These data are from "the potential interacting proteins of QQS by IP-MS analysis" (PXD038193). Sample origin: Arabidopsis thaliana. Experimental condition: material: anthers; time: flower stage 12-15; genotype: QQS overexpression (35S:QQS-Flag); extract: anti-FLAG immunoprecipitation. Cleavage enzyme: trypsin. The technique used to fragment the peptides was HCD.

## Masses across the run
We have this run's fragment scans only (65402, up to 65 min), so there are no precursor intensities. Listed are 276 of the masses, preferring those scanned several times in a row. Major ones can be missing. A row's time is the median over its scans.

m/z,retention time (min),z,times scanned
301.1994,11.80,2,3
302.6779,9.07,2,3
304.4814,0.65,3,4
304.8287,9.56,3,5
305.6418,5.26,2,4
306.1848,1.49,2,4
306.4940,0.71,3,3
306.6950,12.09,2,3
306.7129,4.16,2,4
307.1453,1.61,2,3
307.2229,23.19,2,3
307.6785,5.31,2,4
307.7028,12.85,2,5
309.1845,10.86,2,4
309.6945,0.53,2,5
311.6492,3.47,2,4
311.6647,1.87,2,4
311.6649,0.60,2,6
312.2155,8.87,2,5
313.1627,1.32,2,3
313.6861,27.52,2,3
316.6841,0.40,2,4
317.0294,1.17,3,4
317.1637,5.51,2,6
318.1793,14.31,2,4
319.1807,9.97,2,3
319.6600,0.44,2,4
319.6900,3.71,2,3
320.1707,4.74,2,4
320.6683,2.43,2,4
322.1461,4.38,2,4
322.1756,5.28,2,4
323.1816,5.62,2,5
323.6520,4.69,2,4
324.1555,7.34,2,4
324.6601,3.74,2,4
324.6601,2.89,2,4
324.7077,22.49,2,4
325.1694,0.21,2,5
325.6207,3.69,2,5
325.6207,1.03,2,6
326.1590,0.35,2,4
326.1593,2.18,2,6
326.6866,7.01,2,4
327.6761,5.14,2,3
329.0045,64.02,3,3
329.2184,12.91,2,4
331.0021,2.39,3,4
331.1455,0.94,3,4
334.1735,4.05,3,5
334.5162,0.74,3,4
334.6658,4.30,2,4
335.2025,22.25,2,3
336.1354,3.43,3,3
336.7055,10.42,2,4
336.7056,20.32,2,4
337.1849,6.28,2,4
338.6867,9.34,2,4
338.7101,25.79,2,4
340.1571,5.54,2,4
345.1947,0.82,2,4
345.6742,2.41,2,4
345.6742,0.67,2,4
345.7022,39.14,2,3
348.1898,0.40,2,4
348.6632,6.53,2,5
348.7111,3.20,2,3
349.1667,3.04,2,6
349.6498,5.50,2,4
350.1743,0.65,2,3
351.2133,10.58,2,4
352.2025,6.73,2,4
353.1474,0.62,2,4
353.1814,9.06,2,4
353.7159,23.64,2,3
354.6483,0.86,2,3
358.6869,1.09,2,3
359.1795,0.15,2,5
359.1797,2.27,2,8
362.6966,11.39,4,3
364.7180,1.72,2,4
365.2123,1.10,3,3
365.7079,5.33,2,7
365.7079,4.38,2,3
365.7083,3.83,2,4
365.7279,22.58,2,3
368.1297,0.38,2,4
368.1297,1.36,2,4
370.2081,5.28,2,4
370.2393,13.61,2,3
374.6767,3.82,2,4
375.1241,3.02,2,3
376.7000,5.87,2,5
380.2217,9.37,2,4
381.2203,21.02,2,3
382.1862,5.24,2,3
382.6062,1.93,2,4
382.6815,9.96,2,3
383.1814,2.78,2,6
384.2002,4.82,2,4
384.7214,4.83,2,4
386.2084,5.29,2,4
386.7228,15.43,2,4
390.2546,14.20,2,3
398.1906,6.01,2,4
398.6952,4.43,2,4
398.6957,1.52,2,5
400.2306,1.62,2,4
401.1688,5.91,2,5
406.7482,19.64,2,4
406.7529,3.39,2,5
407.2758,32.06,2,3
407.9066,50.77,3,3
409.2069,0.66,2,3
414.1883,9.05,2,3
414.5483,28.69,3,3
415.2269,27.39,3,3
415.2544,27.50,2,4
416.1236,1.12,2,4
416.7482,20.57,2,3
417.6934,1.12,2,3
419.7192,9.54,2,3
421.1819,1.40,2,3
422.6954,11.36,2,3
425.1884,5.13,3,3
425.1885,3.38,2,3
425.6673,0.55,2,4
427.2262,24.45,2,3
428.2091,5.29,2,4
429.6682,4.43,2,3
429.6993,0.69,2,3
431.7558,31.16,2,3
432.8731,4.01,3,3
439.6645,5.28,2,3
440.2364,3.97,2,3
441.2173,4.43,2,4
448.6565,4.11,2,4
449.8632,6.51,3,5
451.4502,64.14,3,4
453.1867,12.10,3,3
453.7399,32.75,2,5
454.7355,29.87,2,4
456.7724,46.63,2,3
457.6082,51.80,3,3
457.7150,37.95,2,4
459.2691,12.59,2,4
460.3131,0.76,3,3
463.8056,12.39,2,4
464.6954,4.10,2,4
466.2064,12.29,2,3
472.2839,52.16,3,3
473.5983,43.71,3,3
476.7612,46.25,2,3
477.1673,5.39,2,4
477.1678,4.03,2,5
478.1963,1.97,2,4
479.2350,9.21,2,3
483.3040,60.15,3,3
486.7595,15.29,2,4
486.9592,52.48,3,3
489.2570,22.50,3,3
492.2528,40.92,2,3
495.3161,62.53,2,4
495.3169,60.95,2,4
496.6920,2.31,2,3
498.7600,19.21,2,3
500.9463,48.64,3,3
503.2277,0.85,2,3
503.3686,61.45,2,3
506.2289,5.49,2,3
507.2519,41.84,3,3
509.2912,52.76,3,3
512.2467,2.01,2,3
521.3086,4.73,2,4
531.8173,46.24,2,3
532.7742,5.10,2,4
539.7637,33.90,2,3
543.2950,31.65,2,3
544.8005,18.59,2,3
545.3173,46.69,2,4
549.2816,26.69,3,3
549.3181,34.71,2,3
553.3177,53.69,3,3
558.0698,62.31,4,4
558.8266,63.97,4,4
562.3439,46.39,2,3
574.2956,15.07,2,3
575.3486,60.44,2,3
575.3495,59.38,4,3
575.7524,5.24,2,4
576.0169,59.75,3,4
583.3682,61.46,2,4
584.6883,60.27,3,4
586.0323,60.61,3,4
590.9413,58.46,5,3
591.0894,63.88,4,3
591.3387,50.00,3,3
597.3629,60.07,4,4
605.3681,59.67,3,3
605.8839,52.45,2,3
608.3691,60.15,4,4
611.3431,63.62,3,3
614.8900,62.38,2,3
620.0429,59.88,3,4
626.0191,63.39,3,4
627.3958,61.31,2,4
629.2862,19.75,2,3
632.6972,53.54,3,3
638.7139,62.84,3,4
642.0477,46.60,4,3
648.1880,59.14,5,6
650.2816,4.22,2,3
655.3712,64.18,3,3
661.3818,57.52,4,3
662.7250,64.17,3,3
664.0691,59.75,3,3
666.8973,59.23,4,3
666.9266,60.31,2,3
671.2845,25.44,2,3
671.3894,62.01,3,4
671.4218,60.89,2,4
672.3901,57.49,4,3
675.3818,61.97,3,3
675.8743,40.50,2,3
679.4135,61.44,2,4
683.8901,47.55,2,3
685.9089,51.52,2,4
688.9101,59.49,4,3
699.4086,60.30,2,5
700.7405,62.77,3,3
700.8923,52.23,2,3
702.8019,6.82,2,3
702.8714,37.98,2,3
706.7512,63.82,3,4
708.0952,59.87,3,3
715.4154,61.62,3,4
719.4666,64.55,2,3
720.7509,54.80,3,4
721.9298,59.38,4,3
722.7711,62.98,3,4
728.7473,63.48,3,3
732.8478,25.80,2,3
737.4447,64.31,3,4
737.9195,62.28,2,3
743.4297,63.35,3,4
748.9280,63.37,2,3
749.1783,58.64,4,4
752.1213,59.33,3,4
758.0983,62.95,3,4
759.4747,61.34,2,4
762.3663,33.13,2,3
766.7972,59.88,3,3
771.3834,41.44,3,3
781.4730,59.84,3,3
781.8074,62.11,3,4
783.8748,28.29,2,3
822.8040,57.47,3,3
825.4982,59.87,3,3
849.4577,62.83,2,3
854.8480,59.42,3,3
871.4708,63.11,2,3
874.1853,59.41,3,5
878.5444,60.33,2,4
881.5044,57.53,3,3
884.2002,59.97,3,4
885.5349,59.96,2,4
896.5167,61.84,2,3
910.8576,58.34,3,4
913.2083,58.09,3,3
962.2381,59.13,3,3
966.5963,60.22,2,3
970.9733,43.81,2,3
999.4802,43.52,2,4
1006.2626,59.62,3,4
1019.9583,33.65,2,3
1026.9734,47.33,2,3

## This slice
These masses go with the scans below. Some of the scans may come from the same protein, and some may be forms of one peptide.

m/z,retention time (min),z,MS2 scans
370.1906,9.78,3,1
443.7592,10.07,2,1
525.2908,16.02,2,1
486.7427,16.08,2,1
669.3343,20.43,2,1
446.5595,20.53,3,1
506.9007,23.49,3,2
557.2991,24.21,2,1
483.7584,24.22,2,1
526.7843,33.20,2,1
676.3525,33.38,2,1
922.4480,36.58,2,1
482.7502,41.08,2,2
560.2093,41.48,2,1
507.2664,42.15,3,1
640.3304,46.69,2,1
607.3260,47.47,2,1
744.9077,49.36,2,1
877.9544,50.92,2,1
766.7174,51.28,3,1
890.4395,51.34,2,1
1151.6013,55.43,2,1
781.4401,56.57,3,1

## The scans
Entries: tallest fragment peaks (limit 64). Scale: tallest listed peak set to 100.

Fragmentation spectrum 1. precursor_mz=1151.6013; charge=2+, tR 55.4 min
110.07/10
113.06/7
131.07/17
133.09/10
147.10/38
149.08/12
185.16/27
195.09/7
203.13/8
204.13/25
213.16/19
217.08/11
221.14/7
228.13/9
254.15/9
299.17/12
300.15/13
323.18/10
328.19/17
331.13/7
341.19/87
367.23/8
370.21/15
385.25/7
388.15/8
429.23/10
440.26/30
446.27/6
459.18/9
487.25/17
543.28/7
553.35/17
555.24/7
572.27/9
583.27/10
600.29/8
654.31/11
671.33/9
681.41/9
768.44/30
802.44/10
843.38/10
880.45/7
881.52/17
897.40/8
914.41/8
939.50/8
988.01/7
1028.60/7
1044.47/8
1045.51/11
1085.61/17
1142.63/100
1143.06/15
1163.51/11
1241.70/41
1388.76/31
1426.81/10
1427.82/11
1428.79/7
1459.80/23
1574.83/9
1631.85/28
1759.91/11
Call: LVDTNGAGDAFVGGFLSQLVHGK
Reliability: 99%
Runners-up: none
Source protein: Adenosine kinase 1 (ADK1, Q9SF85)
Peak labels: y11 at 1142.63, y3 at 341.19, y12 at 1241.70, y13 at 1388.76, y4 at 440.26, y7 at 768.44, y16 at 1631.85, a2 at 185.16, y2 at 204.13, y14 at 1459.80, b2 at 213.16, y10 at 1085.61, y8 at 881.52, y5 at 553.35, b3 at 328.19, b7-NH3 at 654.31, y21 2+ at 1045.51, int(DT) at 217.08, y18 at 1759.91, b4 at 429.23, y3-H2O at 323.18, b6-NH3 at 583.27, b9 at 843.38, H immonium at 110.07, b7 at 671.33, y6 at 681.41, y15 at 1574.83, int(DTNG) at 388.15, b6 at 600.29, b10 at 914.41, b11-NH3 at 1044.47, b10-NH3 at 897.40, int(HG) at 195.09, b5 at 543.28, y20 2+ at 988.01, y9 at 1028.60, int(DTN) at 331.13

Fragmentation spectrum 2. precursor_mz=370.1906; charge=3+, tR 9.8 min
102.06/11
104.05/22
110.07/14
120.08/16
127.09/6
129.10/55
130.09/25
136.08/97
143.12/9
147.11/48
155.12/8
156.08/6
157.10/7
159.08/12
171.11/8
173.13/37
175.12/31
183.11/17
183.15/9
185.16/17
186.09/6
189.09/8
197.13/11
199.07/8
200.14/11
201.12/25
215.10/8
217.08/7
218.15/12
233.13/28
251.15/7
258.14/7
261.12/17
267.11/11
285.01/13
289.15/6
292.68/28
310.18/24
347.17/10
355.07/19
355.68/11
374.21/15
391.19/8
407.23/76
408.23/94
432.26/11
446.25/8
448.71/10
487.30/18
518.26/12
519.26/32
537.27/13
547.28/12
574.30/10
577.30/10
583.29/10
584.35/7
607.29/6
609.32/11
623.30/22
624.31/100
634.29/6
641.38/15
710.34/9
Call: LVDAYDKER
Reliability: 85%
Runners-up: anything else, probability 15%
Source protein: Small COPII coat GTPase SAR1B (SAR1B, Q01474) (or a close relative)
Peak labels: Y immonium at 136.08, y1 at 175.12, b3-H2O at 310.18, a2 at 185.16, y4 at 547.28, E immonium at 102.06, y3 at 432.26, y5 2+ at 355.68, y7 2+ at 448.71, y5 at 710.34, y6 2+ at 391.19

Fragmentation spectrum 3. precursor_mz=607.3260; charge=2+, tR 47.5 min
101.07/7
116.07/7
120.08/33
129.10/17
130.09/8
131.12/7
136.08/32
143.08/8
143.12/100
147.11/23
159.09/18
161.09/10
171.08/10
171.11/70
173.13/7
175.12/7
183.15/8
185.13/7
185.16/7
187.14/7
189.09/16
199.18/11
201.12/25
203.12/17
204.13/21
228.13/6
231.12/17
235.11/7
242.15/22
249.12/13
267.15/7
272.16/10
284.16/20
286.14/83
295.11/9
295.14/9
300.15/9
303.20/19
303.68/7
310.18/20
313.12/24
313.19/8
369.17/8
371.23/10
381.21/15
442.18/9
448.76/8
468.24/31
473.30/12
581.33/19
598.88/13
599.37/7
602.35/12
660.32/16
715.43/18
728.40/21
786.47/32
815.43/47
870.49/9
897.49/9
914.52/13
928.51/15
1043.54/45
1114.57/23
Call: VADLSFLSAYK
Reliability: 70%
Runners-up: VADISFLSAYK, probability 30%
Source protein: Calnexin homolog 1 (CNX1, P29402) (or a close relative)
Peak labels (first sequence): a2 at 143.12, b3 at 286.14, b2 at 171.11, y7 at 815.43, y9 at 1043.54, F immonium at 120.08, Y immonium at 136.08, y4 at 468.24, int(LS) at 201.12, y1 at 147.11, y10 at 1114.57, y6 at 728.40, y2 at 310.18, y5 at 581.33, y1-H2O at 129.10, y3 at 381.21, y8 at 928.51, int(LSA) at 272.16, int(ADL) at 300.15, y1-NH3 at 130.09, int(SF) at 235.11, int(LS-CO) at 173.13

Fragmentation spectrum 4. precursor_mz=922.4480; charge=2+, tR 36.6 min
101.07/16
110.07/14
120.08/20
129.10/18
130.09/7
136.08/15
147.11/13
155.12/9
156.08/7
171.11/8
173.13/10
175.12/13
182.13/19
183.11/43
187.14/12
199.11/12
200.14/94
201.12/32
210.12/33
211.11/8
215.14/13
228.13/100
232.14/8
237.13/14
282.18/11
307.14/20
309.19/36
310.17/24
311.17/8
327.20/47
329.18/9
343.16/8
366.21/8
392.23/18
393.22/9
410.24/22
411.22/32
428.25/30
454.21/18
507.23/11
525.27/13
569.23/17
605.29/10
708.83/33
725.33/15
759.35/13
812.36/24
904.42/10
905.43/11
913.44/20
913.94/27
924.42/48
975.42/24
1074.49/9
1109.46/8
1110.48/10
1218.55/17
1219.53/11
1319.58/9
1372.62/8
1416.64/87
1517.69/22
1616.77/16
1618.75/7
Call: QVVTPTGSVYSGVDFC[+57.0215]K
Reliability: 99%
Runners-up: none
Source protein: Uridine/cytidine kinase UKL1, chloroplastic (UKL2, Q9LK34) (or a close relative)
Peak labels: b2 at 228.13, a2 at 200.14, y13 at 1416.64, b3 at 327.20, int(VT-H2O) at 183.11, b3-H2O at 309.19, b2-H2O at 210.12, y13 2+ at 708.83, b4-NH3 at 411.22, int(VT) at 201.12, b4 at 428.25, prec-NH3 2+ at 913.94, y7 at 812.36, y8 at 975.42, b3-NH3 at 310.17, b4-H2O at 410.24, y14 at 1517.69, prec-H2O 2+ at 913.44, y2 at 307.14, F immonium at 120.08, y3 at 454.21, y1-H2O at 129.10, y11 at 1218.55, y4 at 569.23, y15 at 1616.77, a1 at 101.07, Y immonium at 136.08, y6 at 725.33, y1 at 147.11, y14 2+ at 759.35, int(TP) at 199.11, int(PTGSVY) at 605.29, int(VT-CO) at 173.13, y12 at 1319.58, y9 at 1074.49, int(TP-CO) at 171.11, b2-NH3 at 211.11, int(PTGS) at 343.16, y1-NH3 at 130.09

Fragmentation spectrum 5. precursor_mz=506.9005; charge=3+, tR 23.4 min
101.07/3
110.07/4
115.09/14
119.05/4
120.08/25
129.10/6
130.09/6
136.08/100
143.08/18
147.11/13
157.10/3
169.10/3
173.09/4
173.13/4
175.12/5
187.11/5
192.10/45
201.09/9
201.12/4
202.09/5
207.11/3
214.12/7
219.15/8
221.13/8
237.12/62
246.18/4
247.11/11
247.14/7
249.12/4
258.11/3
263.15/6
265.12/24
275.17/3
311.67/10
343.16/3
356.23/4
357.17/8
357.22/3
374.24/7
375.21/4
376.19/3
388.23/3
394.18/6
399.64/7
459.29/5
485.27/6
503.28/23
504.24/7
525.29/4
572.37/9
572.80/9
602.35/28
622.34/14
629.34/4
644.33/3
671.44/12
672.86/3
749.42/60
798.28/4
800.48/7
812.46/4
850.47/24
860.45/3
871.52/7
Call: not identified
Part of the spectrum fits: AAAEVLALQK/2 at m/z 507.30, with b2 at 143.08, y1 at 147.11, b3 at 214.12, y2 at 275.17, b4 at 343.16, y4 at 459.29, y5 at 572.37, y6 at 671.44, y8 at 871.52

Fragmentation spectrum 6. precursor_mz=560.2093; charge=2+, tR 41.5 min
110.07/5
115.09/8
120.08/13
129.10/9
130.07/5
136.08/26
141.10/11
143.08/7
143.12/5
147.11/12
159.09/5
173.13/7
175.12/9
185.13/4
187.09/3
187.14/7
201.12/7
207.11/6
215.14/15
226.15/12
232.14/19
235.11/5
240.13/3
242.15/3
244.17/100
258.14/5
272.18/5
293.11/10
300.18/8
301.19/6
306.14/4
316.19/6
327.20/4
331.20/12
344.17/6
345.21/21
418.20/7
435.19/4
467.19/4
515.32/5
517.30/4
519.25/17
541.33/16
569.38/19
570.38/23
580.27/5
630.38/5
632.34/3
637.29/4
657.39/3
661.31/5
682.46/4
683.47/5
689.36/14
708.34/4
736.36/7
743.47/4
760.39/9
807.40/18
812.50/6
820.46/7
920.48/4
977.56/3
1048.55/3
Call: none found
Part of the spectrum fits: VDDHIGVAIAGLTADGR/3 at m/z 560.63, with y1 at 175.12, y2 at 232.14, y4 at 418.20, b4 at 467.19, y5 at 519.25, b5 at 580.27, y6 at 632.34, b6 at 637.29, y7 at 689.36, b7 at 736.36, y8 at 760.39, b8 at 807.40, b9 at 920.48, b11 at 1048.55

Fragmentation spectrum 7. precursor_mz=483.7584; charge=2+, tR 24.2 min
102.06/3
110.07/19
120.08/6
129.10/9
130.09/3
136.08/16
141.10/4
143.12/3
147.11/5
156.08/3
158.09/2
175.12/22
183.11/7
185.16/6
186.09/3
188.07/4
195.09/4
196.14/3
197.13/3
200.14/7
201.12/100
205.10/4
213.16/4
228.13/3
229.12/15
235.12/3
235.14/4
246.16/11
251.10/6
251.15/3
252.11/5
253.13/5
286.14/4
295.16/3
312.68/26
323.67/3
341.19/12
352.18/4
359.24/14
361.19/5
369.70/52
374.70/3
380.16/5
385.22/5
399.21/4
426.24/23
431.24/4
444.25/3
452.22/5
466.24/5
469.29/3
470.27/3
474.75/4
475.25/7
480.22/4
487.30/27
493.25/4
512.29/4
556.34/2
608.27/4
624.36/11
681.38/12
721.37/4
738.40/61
Call: DLGGHQIAR
Reliability: 99%
Runners-up: none
Source protein: Small COPII coat GTPase SAR1B (SAR1B, Q01474) (or a close relative)
Peak labels: a2 at 201.12, y7 at 738.40, y7 2+ at 369.70, y4 at 487.30, y5 2+ at 312.68, y8 2+ at 426.24, y1 at 175.12, H immonium at 110.07, b2 at 229.12, y3 at 359.24, y6 2+ at 341.19, y6 at 681.38, y5 at 624.36, y2 at 246.16, prec-NH3 2+ at 475.25, int(GGH) at 252.11, a5 at 452.22, int(GGHQ) at 380.16, b3 at 286.14, prec-H2O 2+ at 474.75, b6 at 608.27, int(GH) at 195.09, b5 at 480.22, b7 at 721.37, int(LGG) at 228.13, y4-NH3 at 470.27, y4-H2O at 469.29, y1-NH3 at 158.09

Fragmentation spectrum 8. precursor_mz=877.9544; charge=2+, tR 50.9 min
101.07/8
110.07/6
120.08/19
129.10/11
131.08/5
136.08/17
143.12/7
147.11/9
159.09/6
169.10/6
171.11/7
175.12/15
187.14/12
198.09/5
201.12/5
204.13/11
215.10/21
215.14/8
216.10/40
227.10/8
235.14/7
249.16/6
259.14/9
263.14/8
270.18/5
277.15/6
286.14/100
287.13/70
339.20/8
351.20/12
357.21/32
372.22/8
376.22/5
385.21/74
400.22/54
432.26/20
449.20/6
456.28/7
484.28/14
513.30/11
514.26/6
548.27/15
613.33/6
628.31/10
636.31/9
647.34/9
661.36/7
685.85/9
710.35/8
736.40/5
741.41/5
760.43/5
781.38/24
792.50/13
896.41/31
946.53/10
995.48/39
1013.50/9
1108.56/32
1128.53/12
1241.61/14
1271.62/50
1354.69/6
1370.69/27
Relative to scan 2, this peptide measures about 646.34 Da heavier. The peaks in common include scan 2's y1, y3 and y5.
Call: VDAVVYLVDAYDKER
Reliability: 99%
Runners-up: none
Source protein: Small COPII coat GTPase SAR1B (SAR1B, Q01474) (or a close relative)
Peak labels: b3 at 286.14, b4 at 385.21, y2-NH3 at 287.13, y10 at 1271.62, y8 at 995.48, y9 at 1108.56, a4 at 357.21, y7 at 896.41, y11 at 1370.69, y6 at 781.38, b2 at 215.10, y3 at 432.26, Y immonium at 136.08, y1 at 175.12, b5 at 484.28, y10 2+ at 636.31, y11 2+ at 685.85, b6 at 647.34, int(VY) at 263.14, y5 at 710.35, int(AV-CO) at 143.12, int(AV) at 171.11, int(VY-CO) at 235.14, a5 at 456.28, int(YL-CO) at 249.16, int(VDAY) at 449.20, int(YL) at 277.15, int(AVV) at 270.18, int(VYL) at 376.22

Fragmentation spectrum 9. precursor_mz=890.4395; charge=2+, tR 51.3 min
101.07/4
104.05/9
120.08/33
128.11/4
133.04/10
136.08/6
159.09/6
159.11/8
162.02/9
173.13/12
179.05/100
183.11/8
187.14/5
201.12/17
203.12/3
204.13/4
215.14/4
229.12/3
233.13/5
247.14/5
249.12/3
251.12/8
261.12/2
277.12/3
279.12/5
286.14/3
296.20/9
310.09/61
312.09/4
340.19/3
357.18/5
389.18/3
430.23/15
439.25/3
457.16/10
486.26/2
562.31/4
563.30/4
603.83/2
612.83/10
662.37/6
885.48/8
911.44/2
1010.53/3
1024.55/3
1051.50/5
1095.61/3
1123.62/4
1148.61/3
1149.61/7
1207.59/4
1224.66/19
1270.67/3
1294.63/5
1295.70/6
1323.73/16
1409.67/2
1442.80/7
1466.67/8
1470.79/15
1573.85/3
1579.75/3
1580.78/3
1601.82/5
Call: VTLGDSGVRPLEVFMC[+57.0215]
Reliability: 99%
Runners-up: none
Source protein: Small COPII coat GTPase SAR1B (SAR1B, Q01474)
Peak labels: y1 at 179.05, y2 at 310.09, F immonium at 120.08, b12 at 1224.66, b2 at 201.12, b13 at 1323.73, b14 at 1470.79, a2 at 173.13, y3 at 457.16, C(cam) immonium at 133.04, b12 2+ at 612.83, M immonium at 104.05, b3-H2O at 296.20, b9 at 885.48, b2-H2O at 183.11, y13 at 1466.67, int(FM-CO) at 251.12, a14 at 1442.80, b13 2+ at 662.37, int(FM) at 279.12, y11 at 1294.63, y8 at 1051.50, int(TL-CO) at 187.14, b15 at 1601.82, int(VF) at 247.14, int(TL) at 215.14, y10 at 1207.59, a15 at 1573.85, int(PLE) at 340.19, int(EV) at 229.12, b11 at 1095.61, y14 at 1579.75, int(LGD) at 286.14, int(PLEV) at 439.25, b12-H2O 2+ at 603.83, b5 at 486.26

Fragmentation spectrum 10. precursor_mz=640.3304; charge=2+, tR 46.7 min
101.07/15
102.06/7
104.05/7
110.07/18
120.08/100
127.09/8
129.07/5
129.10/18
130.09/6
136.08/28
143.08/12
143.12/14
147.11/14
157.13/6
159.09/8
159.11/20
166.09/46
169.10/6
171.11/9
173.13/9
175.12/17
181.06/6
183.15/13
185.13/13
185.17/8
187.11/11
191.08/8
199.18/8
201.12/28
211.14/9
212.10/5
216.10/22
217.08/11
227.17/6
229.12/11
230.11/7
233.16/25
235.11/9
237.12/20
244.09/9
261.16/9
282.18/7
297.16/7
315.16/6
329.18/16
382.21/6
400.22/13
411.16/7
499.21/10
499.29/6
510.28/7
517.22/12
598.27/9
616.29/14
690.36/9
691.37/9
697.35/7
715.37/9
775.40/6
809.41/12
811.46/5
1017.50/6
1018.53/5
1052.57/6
Call: SETQAVVSQLAF
Reliability: 99%
Runners-up: none
Source protein: hypothetical protein (AT9943_LOCUS8707, A0A7G2EDV1)
Peak labels: F immonium at 120.08, y1 at 166.09, y2 at 237.12, int(SQL) at 329.18, Q immonium at 101.07, b6 at 616.29, int(TQAV) at 400.22, b5 at 517.22, b2 at 217.08, b5-H2O at 499.21, b7 at 715.37, b6-H2O at 598.27, b7-H2O at 697.35, int(VSQ-H2O) at 297.16, E immonium at 102.06, int(VSQ) at 315.16

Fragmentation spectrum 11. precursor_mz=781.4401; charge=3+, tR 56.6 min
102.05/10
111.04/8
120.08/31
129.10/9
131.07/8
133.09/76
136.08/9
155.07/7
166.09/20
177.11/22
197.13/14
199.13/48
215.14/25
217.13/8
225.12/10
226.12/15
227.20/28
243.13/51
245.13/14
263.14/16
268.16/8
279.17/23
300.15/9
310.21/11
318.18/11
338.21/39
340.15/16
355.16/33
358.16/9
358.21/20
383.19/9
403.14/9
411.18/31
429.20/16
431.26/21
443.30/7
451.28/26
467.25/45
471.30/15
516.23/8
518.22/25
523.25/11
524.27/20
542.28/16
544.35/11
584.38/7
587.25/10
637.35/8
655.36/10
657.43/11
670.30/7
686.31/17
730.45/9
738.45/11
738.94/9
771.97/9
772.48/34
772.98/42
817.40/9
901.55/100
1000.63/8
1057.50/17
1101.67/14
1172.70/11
Call: ELDALLSDEALATVPFLILGNK
Reliability: 90%
Runners-up: none
Source protein: Small COPII coat GTPase SAR1B (SAR1B, Q01474)
Peak labels: y8 at 901.55, b2 at 243.13, b4-H2O at 411.18, F immonium at 120.08, y8 2+ at 451.28, a2 at 215.14, y4 at 431.26, int(PFL) at 358.21, b5-H2O at 524.27, b10 at 1057.50, b3-H2O at 340.15, b4 at 429.20, b5 at 542.28, int(PFLI) at 471.30, y10 at 1101.67, y5 at 544.35, y6 at 657.43, y3 at 318.18, y11 at 1172.70, b2-H2O at 225.12, a1 at 102.05, b6 at 655.36, y1-H2O at 129.10, int(SDEA) at 403.14, int(LDA) at 300.15, b3 at 358.16, b6-H2O at 637.35, int(PFLIL) at 584.38

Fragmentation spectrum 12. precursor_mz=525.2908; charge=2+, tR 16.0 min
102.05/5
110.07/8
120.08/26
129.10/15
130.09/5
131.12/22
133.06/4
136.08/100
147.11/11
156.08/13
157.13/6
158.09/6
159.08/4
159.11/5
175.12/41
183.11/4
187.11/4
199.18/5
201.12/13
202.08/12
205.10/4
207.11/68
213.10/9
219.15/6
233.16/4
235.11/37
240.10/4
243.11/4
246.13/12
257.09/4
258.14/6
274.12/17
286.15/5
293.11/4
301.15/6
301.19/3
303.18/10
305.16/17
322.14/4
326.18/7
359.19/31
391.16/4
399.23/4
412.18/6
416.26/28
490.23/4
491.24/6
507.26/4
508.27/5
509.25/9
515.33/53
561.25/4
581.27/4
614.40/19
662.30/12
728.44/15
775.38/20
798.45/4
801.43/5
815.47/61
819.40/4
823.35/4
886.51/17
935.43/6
Call: YASNVVIQR
Reliability: 99%
Runners-up: none
Source protein: Adenosine kinase 1 (ADK1, Q9SF85) (or a close relative)
Peak labels: Y immonium at 136.08, a2 at 207.11, y7 at 815.47, y4 at 515.33, y1 at 175.12, b2 at 235.11, y3 at 416.26, y5 at 614.40, y8 at 886.51, y6 at 728.44, int(SN) at 202.08, y2 at 303.18, int(SNV) at 301.15, y1-NH3 at 158.09, y2-NH3 at 286.15, y7-NH3 at 798.45, y3-NH3 at 399.23, int(AS) at 159.08, b3 at 322.14

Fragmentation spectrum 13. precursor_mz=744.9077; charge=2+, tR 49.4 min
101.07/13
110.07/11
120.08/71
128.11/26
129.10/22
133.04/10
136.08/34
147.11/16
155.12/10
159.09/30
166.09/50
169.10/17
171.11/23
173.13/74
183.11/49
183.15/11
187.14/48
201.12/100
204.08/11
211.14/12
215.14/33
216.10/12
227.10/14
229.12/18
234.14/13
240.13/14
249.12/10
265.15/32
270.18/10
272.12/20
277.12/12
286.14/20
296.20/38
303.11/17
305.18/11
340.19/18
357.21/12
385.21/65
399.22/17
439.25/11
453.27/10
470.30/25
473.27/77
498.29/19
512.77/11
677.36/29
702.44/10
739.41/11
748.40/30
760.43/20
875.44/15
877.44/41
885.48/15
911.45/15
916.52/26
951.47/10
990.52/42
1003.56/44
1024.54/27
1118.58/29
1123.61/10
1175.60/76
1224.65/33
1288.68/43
Against scan 9, the neutral mass is about 291.06 Da lighter. Shared peaks include that scan's b2, b9 and b12. Moved by the same mass: that scan's y8 to 760.43 (y6 here), y10 to 916.52 (y8 here), y11 to 1003.56 (y9 here), y13 to 1175.60 (y11 here), y14 to 1288.68 (y12 here).
Call: VTLGDSGVRPLEVF
Reliability: 99%
Runners-up: none
Source protein: Small COPII coat GTPase SAR1B (SAR1B, Q01474)
Peak labels: b2 at 201.12, y11 at 1175.60, a2 at 173.13, F immonium at 120.08, y1 at 166.09, b2-H2O at 183.11, int(TL-CO) at 187.14, y9 at 1003.56, y12 at 1288.68, b3-H2O at 296.20, int(TL) at 215.14, b12 at 1224.65, y2 at 265.15, y10 at 1118.58, y8 at 916.52, int(LG) at 171.11, y6 at 760.43, int(LGD) at 286.14, int(EV) at 229.12, int(PLE) at 340.19, b9 at 885.48, int(PL) at 211.14, int(PLEV) at 439.25, int(PL-CO) at 183.15

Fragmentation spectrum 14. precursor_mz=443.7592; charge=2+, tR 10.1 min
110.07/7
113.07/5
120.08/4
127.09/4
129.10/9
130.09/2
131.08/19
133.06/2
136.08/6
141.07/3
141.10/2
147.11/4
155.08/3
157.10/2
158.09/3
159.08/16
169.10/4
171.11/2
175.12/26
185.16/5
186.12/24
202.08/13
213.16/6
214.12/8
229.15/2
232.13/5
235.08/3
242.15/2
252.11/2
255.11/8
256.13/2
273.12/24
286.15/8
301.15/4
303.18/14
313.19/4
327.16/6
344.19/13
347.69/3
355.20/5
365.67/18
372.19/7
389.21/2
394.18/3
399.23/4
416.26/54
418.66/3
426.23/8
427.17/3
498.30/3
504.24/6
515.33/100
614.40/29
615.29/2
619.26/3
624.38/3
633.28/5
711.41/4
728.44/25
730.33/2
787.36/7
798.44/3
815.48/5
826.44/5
Relative to scan 12, this peptide measures about 163.06 Da lighter. Recurring here: that scan's y1, y2, y3, y4, y5, y6 and y7. Moved by the same mass: scan 12's b3 to 159.08 (b2 here).
Call: ASNVVIQR
Reliability: 99%
Runners-up: none
Source protein: Adenosine kinase 1 (ADK1, Q9SF85) (or a close relative)
Peak labels: y4 at 515.33, y3 at 416.26, y5 at 614.40, y1 at 175.12, y6 at 728.44, int(NV-CO) at 186.12, b3 at 273.12, a2 at 131.08, b2 at 159.08, y2 at 303.18, int(SN) at 202.08, a4 at 344.19, b3-H2O at 255.11, y2-NH3 at 286.15, int(NV) at 214.12, b4 at 372.19, int(VI) at 213.16, int(VI-CO) at 185.16, y7 at 815.48, int(SNV) at 301.15, y3-NH3 at 399.23, int(NVV) at 313.19, y6-NH3 at 711.41, b2-H2O at 141.07, y7-NH3 at 798.44, y4-NH3 at 498.30, y1-NH3 at 158.09, int(IQ) at 242.15

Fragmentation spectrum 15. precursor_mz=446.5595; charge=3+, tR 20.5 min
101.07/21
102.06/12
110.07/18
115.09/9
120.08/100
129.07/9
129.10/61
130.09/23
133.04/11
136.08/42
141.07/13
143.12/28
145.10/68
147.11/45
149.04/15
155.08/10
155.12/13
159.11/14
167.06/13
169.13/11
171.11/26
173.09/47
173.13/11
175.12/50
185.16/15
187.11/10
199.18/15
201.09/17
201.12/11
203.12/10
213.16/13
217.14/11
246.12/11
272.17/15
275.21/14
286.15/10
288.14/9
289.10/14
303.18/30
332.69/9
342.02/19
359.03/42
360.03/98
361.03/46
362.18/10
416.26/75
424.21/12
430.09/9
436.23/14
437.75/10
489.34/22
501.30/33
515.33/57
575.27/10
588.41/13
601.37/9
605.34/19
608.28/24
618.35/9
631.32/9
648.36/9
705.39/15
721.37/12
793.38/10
Compared with scan 12, this peptide measures about 288.09 Da heavier. The peaks in common include scan 12's y1, y2, y3 and y4.
Call: AGC[+57.0215]YASNVVIQR
Reliability: 99%
Runners-up: none
Source protein: Adenosine kinase 1 (ADK1, Q9SF85) (or a close relative)
Peak labels: y3 at 416.26, y4 at 515.33, y1 at 175.12, Y immonium at 136.08, y2 at 303.18, a2 at 101.07, b3 at 289.10, C(cam) immonium at 133.04, y2-NH3 at 286.15, b2 at 129.07

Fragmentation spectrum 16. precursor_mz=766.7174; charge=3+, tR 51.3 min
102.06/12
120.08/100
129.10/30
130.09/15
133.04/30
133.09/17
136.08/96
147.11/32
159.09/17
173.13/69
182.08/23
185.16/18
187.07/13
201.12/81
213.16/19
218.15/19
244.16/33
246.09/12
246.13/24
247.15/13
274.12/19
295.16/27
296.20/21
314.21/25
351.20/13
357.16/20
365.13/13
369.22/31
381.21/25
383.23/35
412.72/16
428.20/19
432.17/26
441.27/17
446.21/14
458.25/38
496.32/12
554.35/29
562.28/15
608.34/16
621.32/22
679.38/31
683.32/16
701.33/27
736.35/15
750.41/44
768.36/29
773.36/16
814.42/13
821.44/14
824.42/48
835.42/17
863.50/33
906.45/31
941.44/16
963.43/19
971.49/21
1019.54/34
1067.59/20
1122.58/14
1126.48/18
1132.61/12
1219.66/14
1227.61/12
Call: C[+57.0215]LTAPSAIAGEC[+57.0215]GFLAANLYAK
Reliability: 99%
Runners-up: none
Source protein: Coatomer subunit beta-2 (At4g31490, Q9SV20)
Peak labels: F immonium at 120.08, Y immonium at 136.08, y2-NH3 at 201.12, y7 at 750.41, int(LTAP) at 383.23, y8 at 863.50, y1 at 147.11, y6 at 679.38, a1 at 133.04, y1-H2O at 129.10, b7 at 701.33, y3 at 381.21, a2 at 246.13, y10 at 1067.59, b3-H2O at 357.16, b2 at 274.12, b4-H2O at 428.20, y2 at 218.15, b7-H2O at 683.32, y5 at 608.34, y1-NH3 at 130.09, b4 at 446.21, int(GE) at 187.07, b8 at 814.42, int(C[+57.0215]GF) at 365.13, y11 at 1227.61, E immonium at 102.06

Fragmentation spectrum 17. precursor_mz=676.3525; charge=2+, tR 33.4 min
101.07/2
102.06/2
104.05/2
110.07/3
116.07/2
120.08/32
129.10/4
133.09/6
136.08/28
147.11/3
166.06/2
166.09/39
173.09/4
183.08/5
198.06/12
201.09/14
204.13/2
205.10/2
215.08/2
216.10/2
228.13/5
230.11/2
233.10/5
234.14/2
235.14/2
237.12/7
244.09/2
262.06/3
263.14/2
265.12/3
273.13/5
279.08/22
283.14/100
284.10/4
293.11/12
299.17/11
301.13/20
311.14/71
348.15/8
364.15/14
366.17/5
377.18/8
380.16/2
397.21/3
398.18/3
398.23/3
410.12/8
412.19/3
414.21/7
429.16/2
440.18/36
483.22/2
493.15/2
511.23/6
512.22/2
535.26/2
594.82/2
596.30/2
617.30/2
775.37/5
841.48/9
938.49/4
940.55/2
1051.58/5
Call: YHLGLTNFTTGK
Reliability: 90%
Runners-up: none
Source protein: Small COPII coat GTPase SAR1B (SAR1B, Q01474)
Peak labels: F immonium at 120.08, Y immonium at 136.08, b2 at 301.13, b3 at 414.21, a2 at 273.13, y10 at 1051.58, y9 at 938.49, y1-H2O at 129.10, y1 at 147.11, H immonium at 110.07, y11 2+ at 594.82, y2 at 204.13

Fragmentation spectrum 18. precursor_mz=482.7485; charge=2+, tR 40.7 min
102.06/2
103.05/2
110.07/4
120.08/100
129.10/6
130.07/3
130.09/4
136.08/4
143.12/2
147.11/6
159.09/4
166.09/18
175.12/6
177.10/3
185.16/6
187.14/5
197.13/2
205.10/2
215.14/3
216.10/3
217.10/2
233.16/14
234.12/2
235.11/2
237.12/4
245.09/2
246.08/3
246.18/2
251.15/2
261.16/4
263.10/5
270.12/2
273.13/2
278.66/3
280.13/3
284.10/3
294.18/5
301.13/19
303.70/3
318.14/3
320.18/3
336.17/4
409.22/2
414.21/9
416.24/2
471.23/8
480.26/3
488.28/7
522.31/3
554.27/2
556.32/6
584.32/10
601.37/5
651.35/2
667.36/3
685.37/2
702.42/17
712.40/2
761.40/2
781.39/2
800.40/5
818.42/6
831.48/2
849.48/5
Call: YHLGLTNF
Reliability: 99%
Runners-up: none
Source protein: Small COPII coat GTPase SAR1B (SAR1B, Q01474)
Peak labels: F immonium at 120.08, b2 at 301.13, y1 at 166.09, b5 at 584.32, b3 at 414.21, b4 at 471.23, a5 at 556.32, y2-NH3 at 263.10, int(LT-CO) at 187.14, H immonium at 110.07, Y immonium at 136.08, b6-H2O at 667.36, int(TN) at 216.10, int(LT) at 215.14, y2 at 280.13, a2 at 273.13, b6 at 685.37, int(LT-H2O) at 197.13, int(HL) at 251.15, b7-H2O at 781.39

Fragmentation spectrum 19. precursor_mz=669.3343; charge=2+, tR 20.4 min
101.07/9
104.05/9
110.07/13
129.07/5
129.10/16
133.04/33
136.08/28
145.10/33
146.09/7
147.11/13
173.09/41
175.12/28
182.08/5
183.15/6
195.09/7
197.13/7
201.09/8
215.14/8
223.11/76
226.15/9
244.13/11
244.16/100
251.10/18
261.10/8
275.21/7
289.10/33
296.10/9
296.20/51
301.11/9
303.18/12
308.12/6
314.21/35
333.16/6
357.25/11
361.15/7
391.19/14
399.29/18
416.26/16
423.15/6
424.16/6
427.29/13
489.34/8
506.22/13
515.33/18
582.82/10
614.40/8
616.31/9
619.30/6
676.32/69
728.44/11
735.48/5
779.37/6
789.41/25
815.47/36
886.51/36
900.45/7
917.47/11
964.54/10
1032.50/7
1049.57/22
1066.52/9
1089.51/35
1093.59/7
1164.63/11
The same neutral mass as scan 15, at another charge and at about the same time. Shared peaks include scan 15's b2, b3, y1, y2, y3 and y4.
Call: AGC[+57.0215]YASNVVIQR
Reliability: 99%
Runners-up: none
Source protein: Adenosine kinase 1 (ADK1, Q9SF85) (or a close relative)
Peak labels: y7 at 815.47, y8 at 886.51, b3 at 289.10, C(cam) immonium at 133.04, Y immonium at 136.08, y1 at 175.12, y9 at 1049.57, y4 at 515.33, y3 at 416.26, y2 at 303.18, y6 at 728.44, a2 at 101.07, a3 at 261.10, y5 at 614.40, b2 at 129.07
Probable co-eluting peptide: TAAENDFVTLKK/2 at m/z 668.86, with y1 at 147.11, b2 at 173.09, b3 at 244.13, y2 at 275.21, y4 at 489.34, y6 at 735.48, y8 at 964.54, y9 at 1093.59, y10 at 1164.63

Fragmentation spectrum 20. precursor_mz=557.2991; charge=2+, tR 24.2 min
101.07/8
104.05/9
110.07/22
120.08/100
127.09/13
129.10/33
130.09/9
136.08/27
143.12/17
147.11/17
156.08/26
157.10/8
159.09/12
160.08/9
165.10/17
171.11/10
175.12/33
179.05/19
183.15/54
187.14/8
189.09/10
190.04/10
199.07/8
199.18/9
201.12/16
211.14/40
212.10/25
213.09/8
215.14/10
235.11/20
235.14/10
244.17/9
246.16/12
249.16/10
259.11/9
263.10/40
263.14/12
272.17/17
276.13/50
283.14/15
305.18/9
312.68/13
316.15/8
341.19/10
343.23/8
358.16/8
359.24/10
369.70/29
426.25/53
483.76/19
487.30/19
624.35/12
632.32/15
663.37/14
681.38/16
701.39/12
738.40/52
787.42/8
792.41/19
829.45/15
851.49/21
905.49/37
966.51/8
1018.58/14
Compared with scan 7, the neutral mass is about 147.08 Da heavier. Recurring here: scan 7's y4, y5, y5 2+, y6, y6 2+, y7, y7 2+ and y8 2+.
Call: FDLGGHQIAR
Reliability: 90%
Runners-up: none
Source protein: Small COPII coat GTPase SAR1B (SAR1B, Q01474) (or a close relative)
Peak labels: F immonium at 120.08, y8 2+ at 426.25, y7 at 738.40, b2 at 263.10, y1 at 175.12, y7 2+ at 369.70, H immonium at 110.07, y8 at 851.49, a2 at 235.11, y4 at 487.30, y9 2+ at 483.76, int(LG-CO) at 143.12, y6 at 681.38, y5 2+ at 312.68, y2 at 246.16, y5 at 624.35, y6 2+ at 341.19, int(LG) at 171.11, y3 at 359.24, y9 at 966.51, Q immonium at 101.07

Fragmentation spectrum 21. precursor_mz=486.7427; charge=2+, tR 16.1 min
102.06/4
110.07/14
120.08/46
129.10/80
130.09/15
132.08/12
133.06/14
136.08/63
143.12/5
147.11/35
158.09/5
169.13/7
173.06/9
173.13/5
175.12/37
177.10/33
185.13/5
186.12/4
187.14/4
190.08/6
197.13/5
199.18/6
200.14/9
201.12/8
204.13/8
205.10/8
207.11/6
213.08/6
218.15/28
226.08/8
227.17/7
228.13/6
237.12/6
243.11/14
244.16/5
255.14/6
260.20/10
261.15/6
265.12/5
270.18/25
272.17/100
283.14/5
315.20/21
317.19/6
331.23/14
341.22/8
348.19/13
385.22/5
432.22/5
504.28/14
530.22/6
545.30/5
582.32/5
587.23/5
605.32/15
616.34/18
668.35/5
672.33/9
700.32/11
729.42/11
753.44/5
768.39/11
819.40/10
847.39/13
Call: GFYTGVSGGK
Reliability: 99%
Runners-up: none
Source protein: Protein STRICTOSIDINE SYNTHASE-LIKE 12 (SSL12, P94111)
Peak labels: y1-H2O at 129.10, Y immonium at 136.08, F immonium at 120.08, y1 at 147.11, a2 at 177.10, y7 at 605.32, y1-NH3 at 130.09, y6 at 504.28, y4 at 348.19, y8 at 768.39, b2 at 205.10, y2 at 204.13, y3 at 261.15, y2-H2O at 186.12

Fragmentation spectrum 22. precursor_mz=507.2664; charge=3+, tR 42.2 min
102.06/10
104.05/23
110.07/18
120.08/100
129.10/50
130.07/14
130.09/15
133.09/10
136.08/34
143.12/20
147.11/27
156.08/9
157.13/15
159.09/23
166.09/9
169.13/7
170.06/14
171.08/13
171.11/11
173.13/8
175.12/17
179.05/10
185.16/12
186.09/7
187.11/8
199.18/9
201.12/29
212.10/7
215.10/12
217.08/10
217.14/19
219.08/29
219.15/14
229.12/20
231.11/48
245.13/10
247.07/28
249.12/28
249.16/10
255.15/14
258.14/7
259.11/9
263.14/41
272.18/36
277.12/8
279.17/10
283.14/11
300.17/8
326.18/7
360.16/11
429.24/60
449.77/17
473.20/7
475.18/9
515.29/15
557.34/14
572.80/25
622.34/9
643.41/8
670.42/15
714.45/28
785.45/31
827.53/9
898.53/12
Call: EFVDMLDLKPGQK
Reliability: 99%
Runners-up: none
Source protein: Phosphoethanolamine N-methyltransferase 3 (NMT3, Q9C6B9)
Peak labels: F immonium at 120.08, y4 at 429.24, y1-H2O at 129.10, y7 at 785.45, a2 at 249.12, y1 at 147.11, y10 2+ at 572.80, M immonium at 104.05, y8 2+ at 449.77, y9 2+ at 515.29, y1-NH3 at 130.09, y6 at 670.42, y5 at 557.34, y8 at 898.53, int(PGQ) at 283.14, int(DML) at 360.16, a1 at 102.06, y5 2+ at 279.17, b2-H2O at 259.11, int(DMLD) at 475.18, y11 2+ at 622.34, b2 at 277.12, b4-H2O at 473.20, y2-NH3 at 258.14

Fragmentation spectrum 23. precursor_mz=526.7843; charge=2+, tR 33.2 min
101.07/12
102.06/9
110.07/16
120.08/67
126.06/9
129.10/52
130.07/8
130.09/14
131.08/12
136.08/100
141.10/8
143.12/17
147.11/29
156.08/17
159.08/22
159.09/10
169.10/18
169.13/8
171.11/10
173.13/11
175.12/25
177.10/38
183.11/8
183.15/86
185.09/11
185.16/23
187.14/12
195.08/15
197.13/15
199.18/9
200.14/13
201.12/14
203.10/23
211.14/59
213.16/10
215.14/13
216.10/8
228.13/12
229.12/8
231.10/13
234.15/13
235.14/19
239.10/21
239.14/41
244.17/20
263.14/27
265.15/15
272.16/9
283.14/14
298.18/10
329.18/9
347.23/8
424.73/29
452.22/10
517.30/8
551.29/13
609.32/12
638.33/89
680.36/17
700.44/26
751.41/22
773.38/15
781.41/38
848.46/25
Call: TGITAFDLSK
Reliability: 99%
Runners-up: none
Source protein: Retinoblastoma-related protein 1 (RBR1, Q9LKZ3)
Peak labels: F immonium at 120.08, y1-H2O at 129.10, y7 at 781.41, y1 at 147.11, b2 at 159.08, a3 at 244.17, y6 at 680.36, y1-NH3 at 130.09, y2 at 234.15, y5 at 609.32, a2 at 131.08, b3 at 272.16, y3 at 347.23

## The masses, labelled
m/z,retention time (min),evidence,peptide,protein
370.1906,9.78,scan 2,LVDAYDKER,SAR1B (or a close relative)
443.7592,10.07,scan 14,ASNVVIQR,ADK1 (or a close relative)
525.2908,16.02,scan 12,YASNVVIQR,ADK1 (or a close relative)
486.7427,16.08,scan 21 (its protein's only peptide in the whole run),GFYTGVSGGK,SSL12 (rests on one peptide)
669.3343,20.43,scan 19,AGC[+57.0215]YASNVVIQR,ADK1 (or a close relative)
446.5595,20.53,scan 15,AGC[+57.0215]YASNVVIQR,ADK1 (or a close relative)
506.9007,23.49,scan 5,unknown,-
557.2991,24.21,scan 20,FDLGGHQIAR,SAR1B (or a close relative)
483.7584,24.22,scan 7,DLGGHQIAR,SAR1B (or a close relative)
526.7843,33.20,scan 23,TGITAFDLSK,RBR1
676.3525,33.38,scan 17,YHLGLTNFTTGK,SAR1B
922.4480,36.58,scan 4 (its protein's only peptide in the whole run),QVVTPTGSVYSGVDFC[+57.0215]K,UKL2 (or a close relative) (rests on one peptide)
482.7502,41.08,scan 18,YHLGLTNF,SAR1B
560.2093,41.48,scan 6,unknown,-
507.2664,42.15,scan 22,EFVDMLDLKPGQK,NMT3
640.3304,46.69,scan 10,SETQAVVSQLAF,hypothetical protein (A0A7G2EDV1)
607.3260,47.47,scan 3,VADLSFLSAYK (I or L uncertain),CNX1 (or a close relative)
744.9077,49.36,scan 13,VTLGDSGVRPLEVF,SAR1B
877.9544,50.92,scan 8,VDAVVYLVDAYDKER,SAR1B (or a close relative)
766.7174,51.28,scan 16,C[+57.0215]LTAPSAIAGEC[+57.0215]GFLAANLYAK,At4g31490
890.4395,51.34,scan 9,VTLGDSGVRPLEVFMC[+57.0215],SAR1B
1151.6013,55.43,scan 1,LVDTNGAGDAFVGGFLSQLVHGK,ADK1
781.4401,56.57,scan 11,ELDALLSDEALATVPFLILGNK,SAR1B

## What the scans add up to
- Scans 1, 12, 14, 15 and 19: 4 peptides of Adenosine kinase 1 (ADK1, Q9SF85). These scans cover residues 291-313 and 321-332 of its 344 residues. 3 of the peptides could also come from a close relative.
- Scans 2, 7, 8, 9, 11, 13, 17, 18 and 20: 9 peptides of Small COPII coat GTPase SAR1B (SAR1B, Q01474). These scans cover residues 69-78, 88-102, 109-130, 144-155 and 158-173 of its 193 residues. 4 of the peptides could also come from a close relative.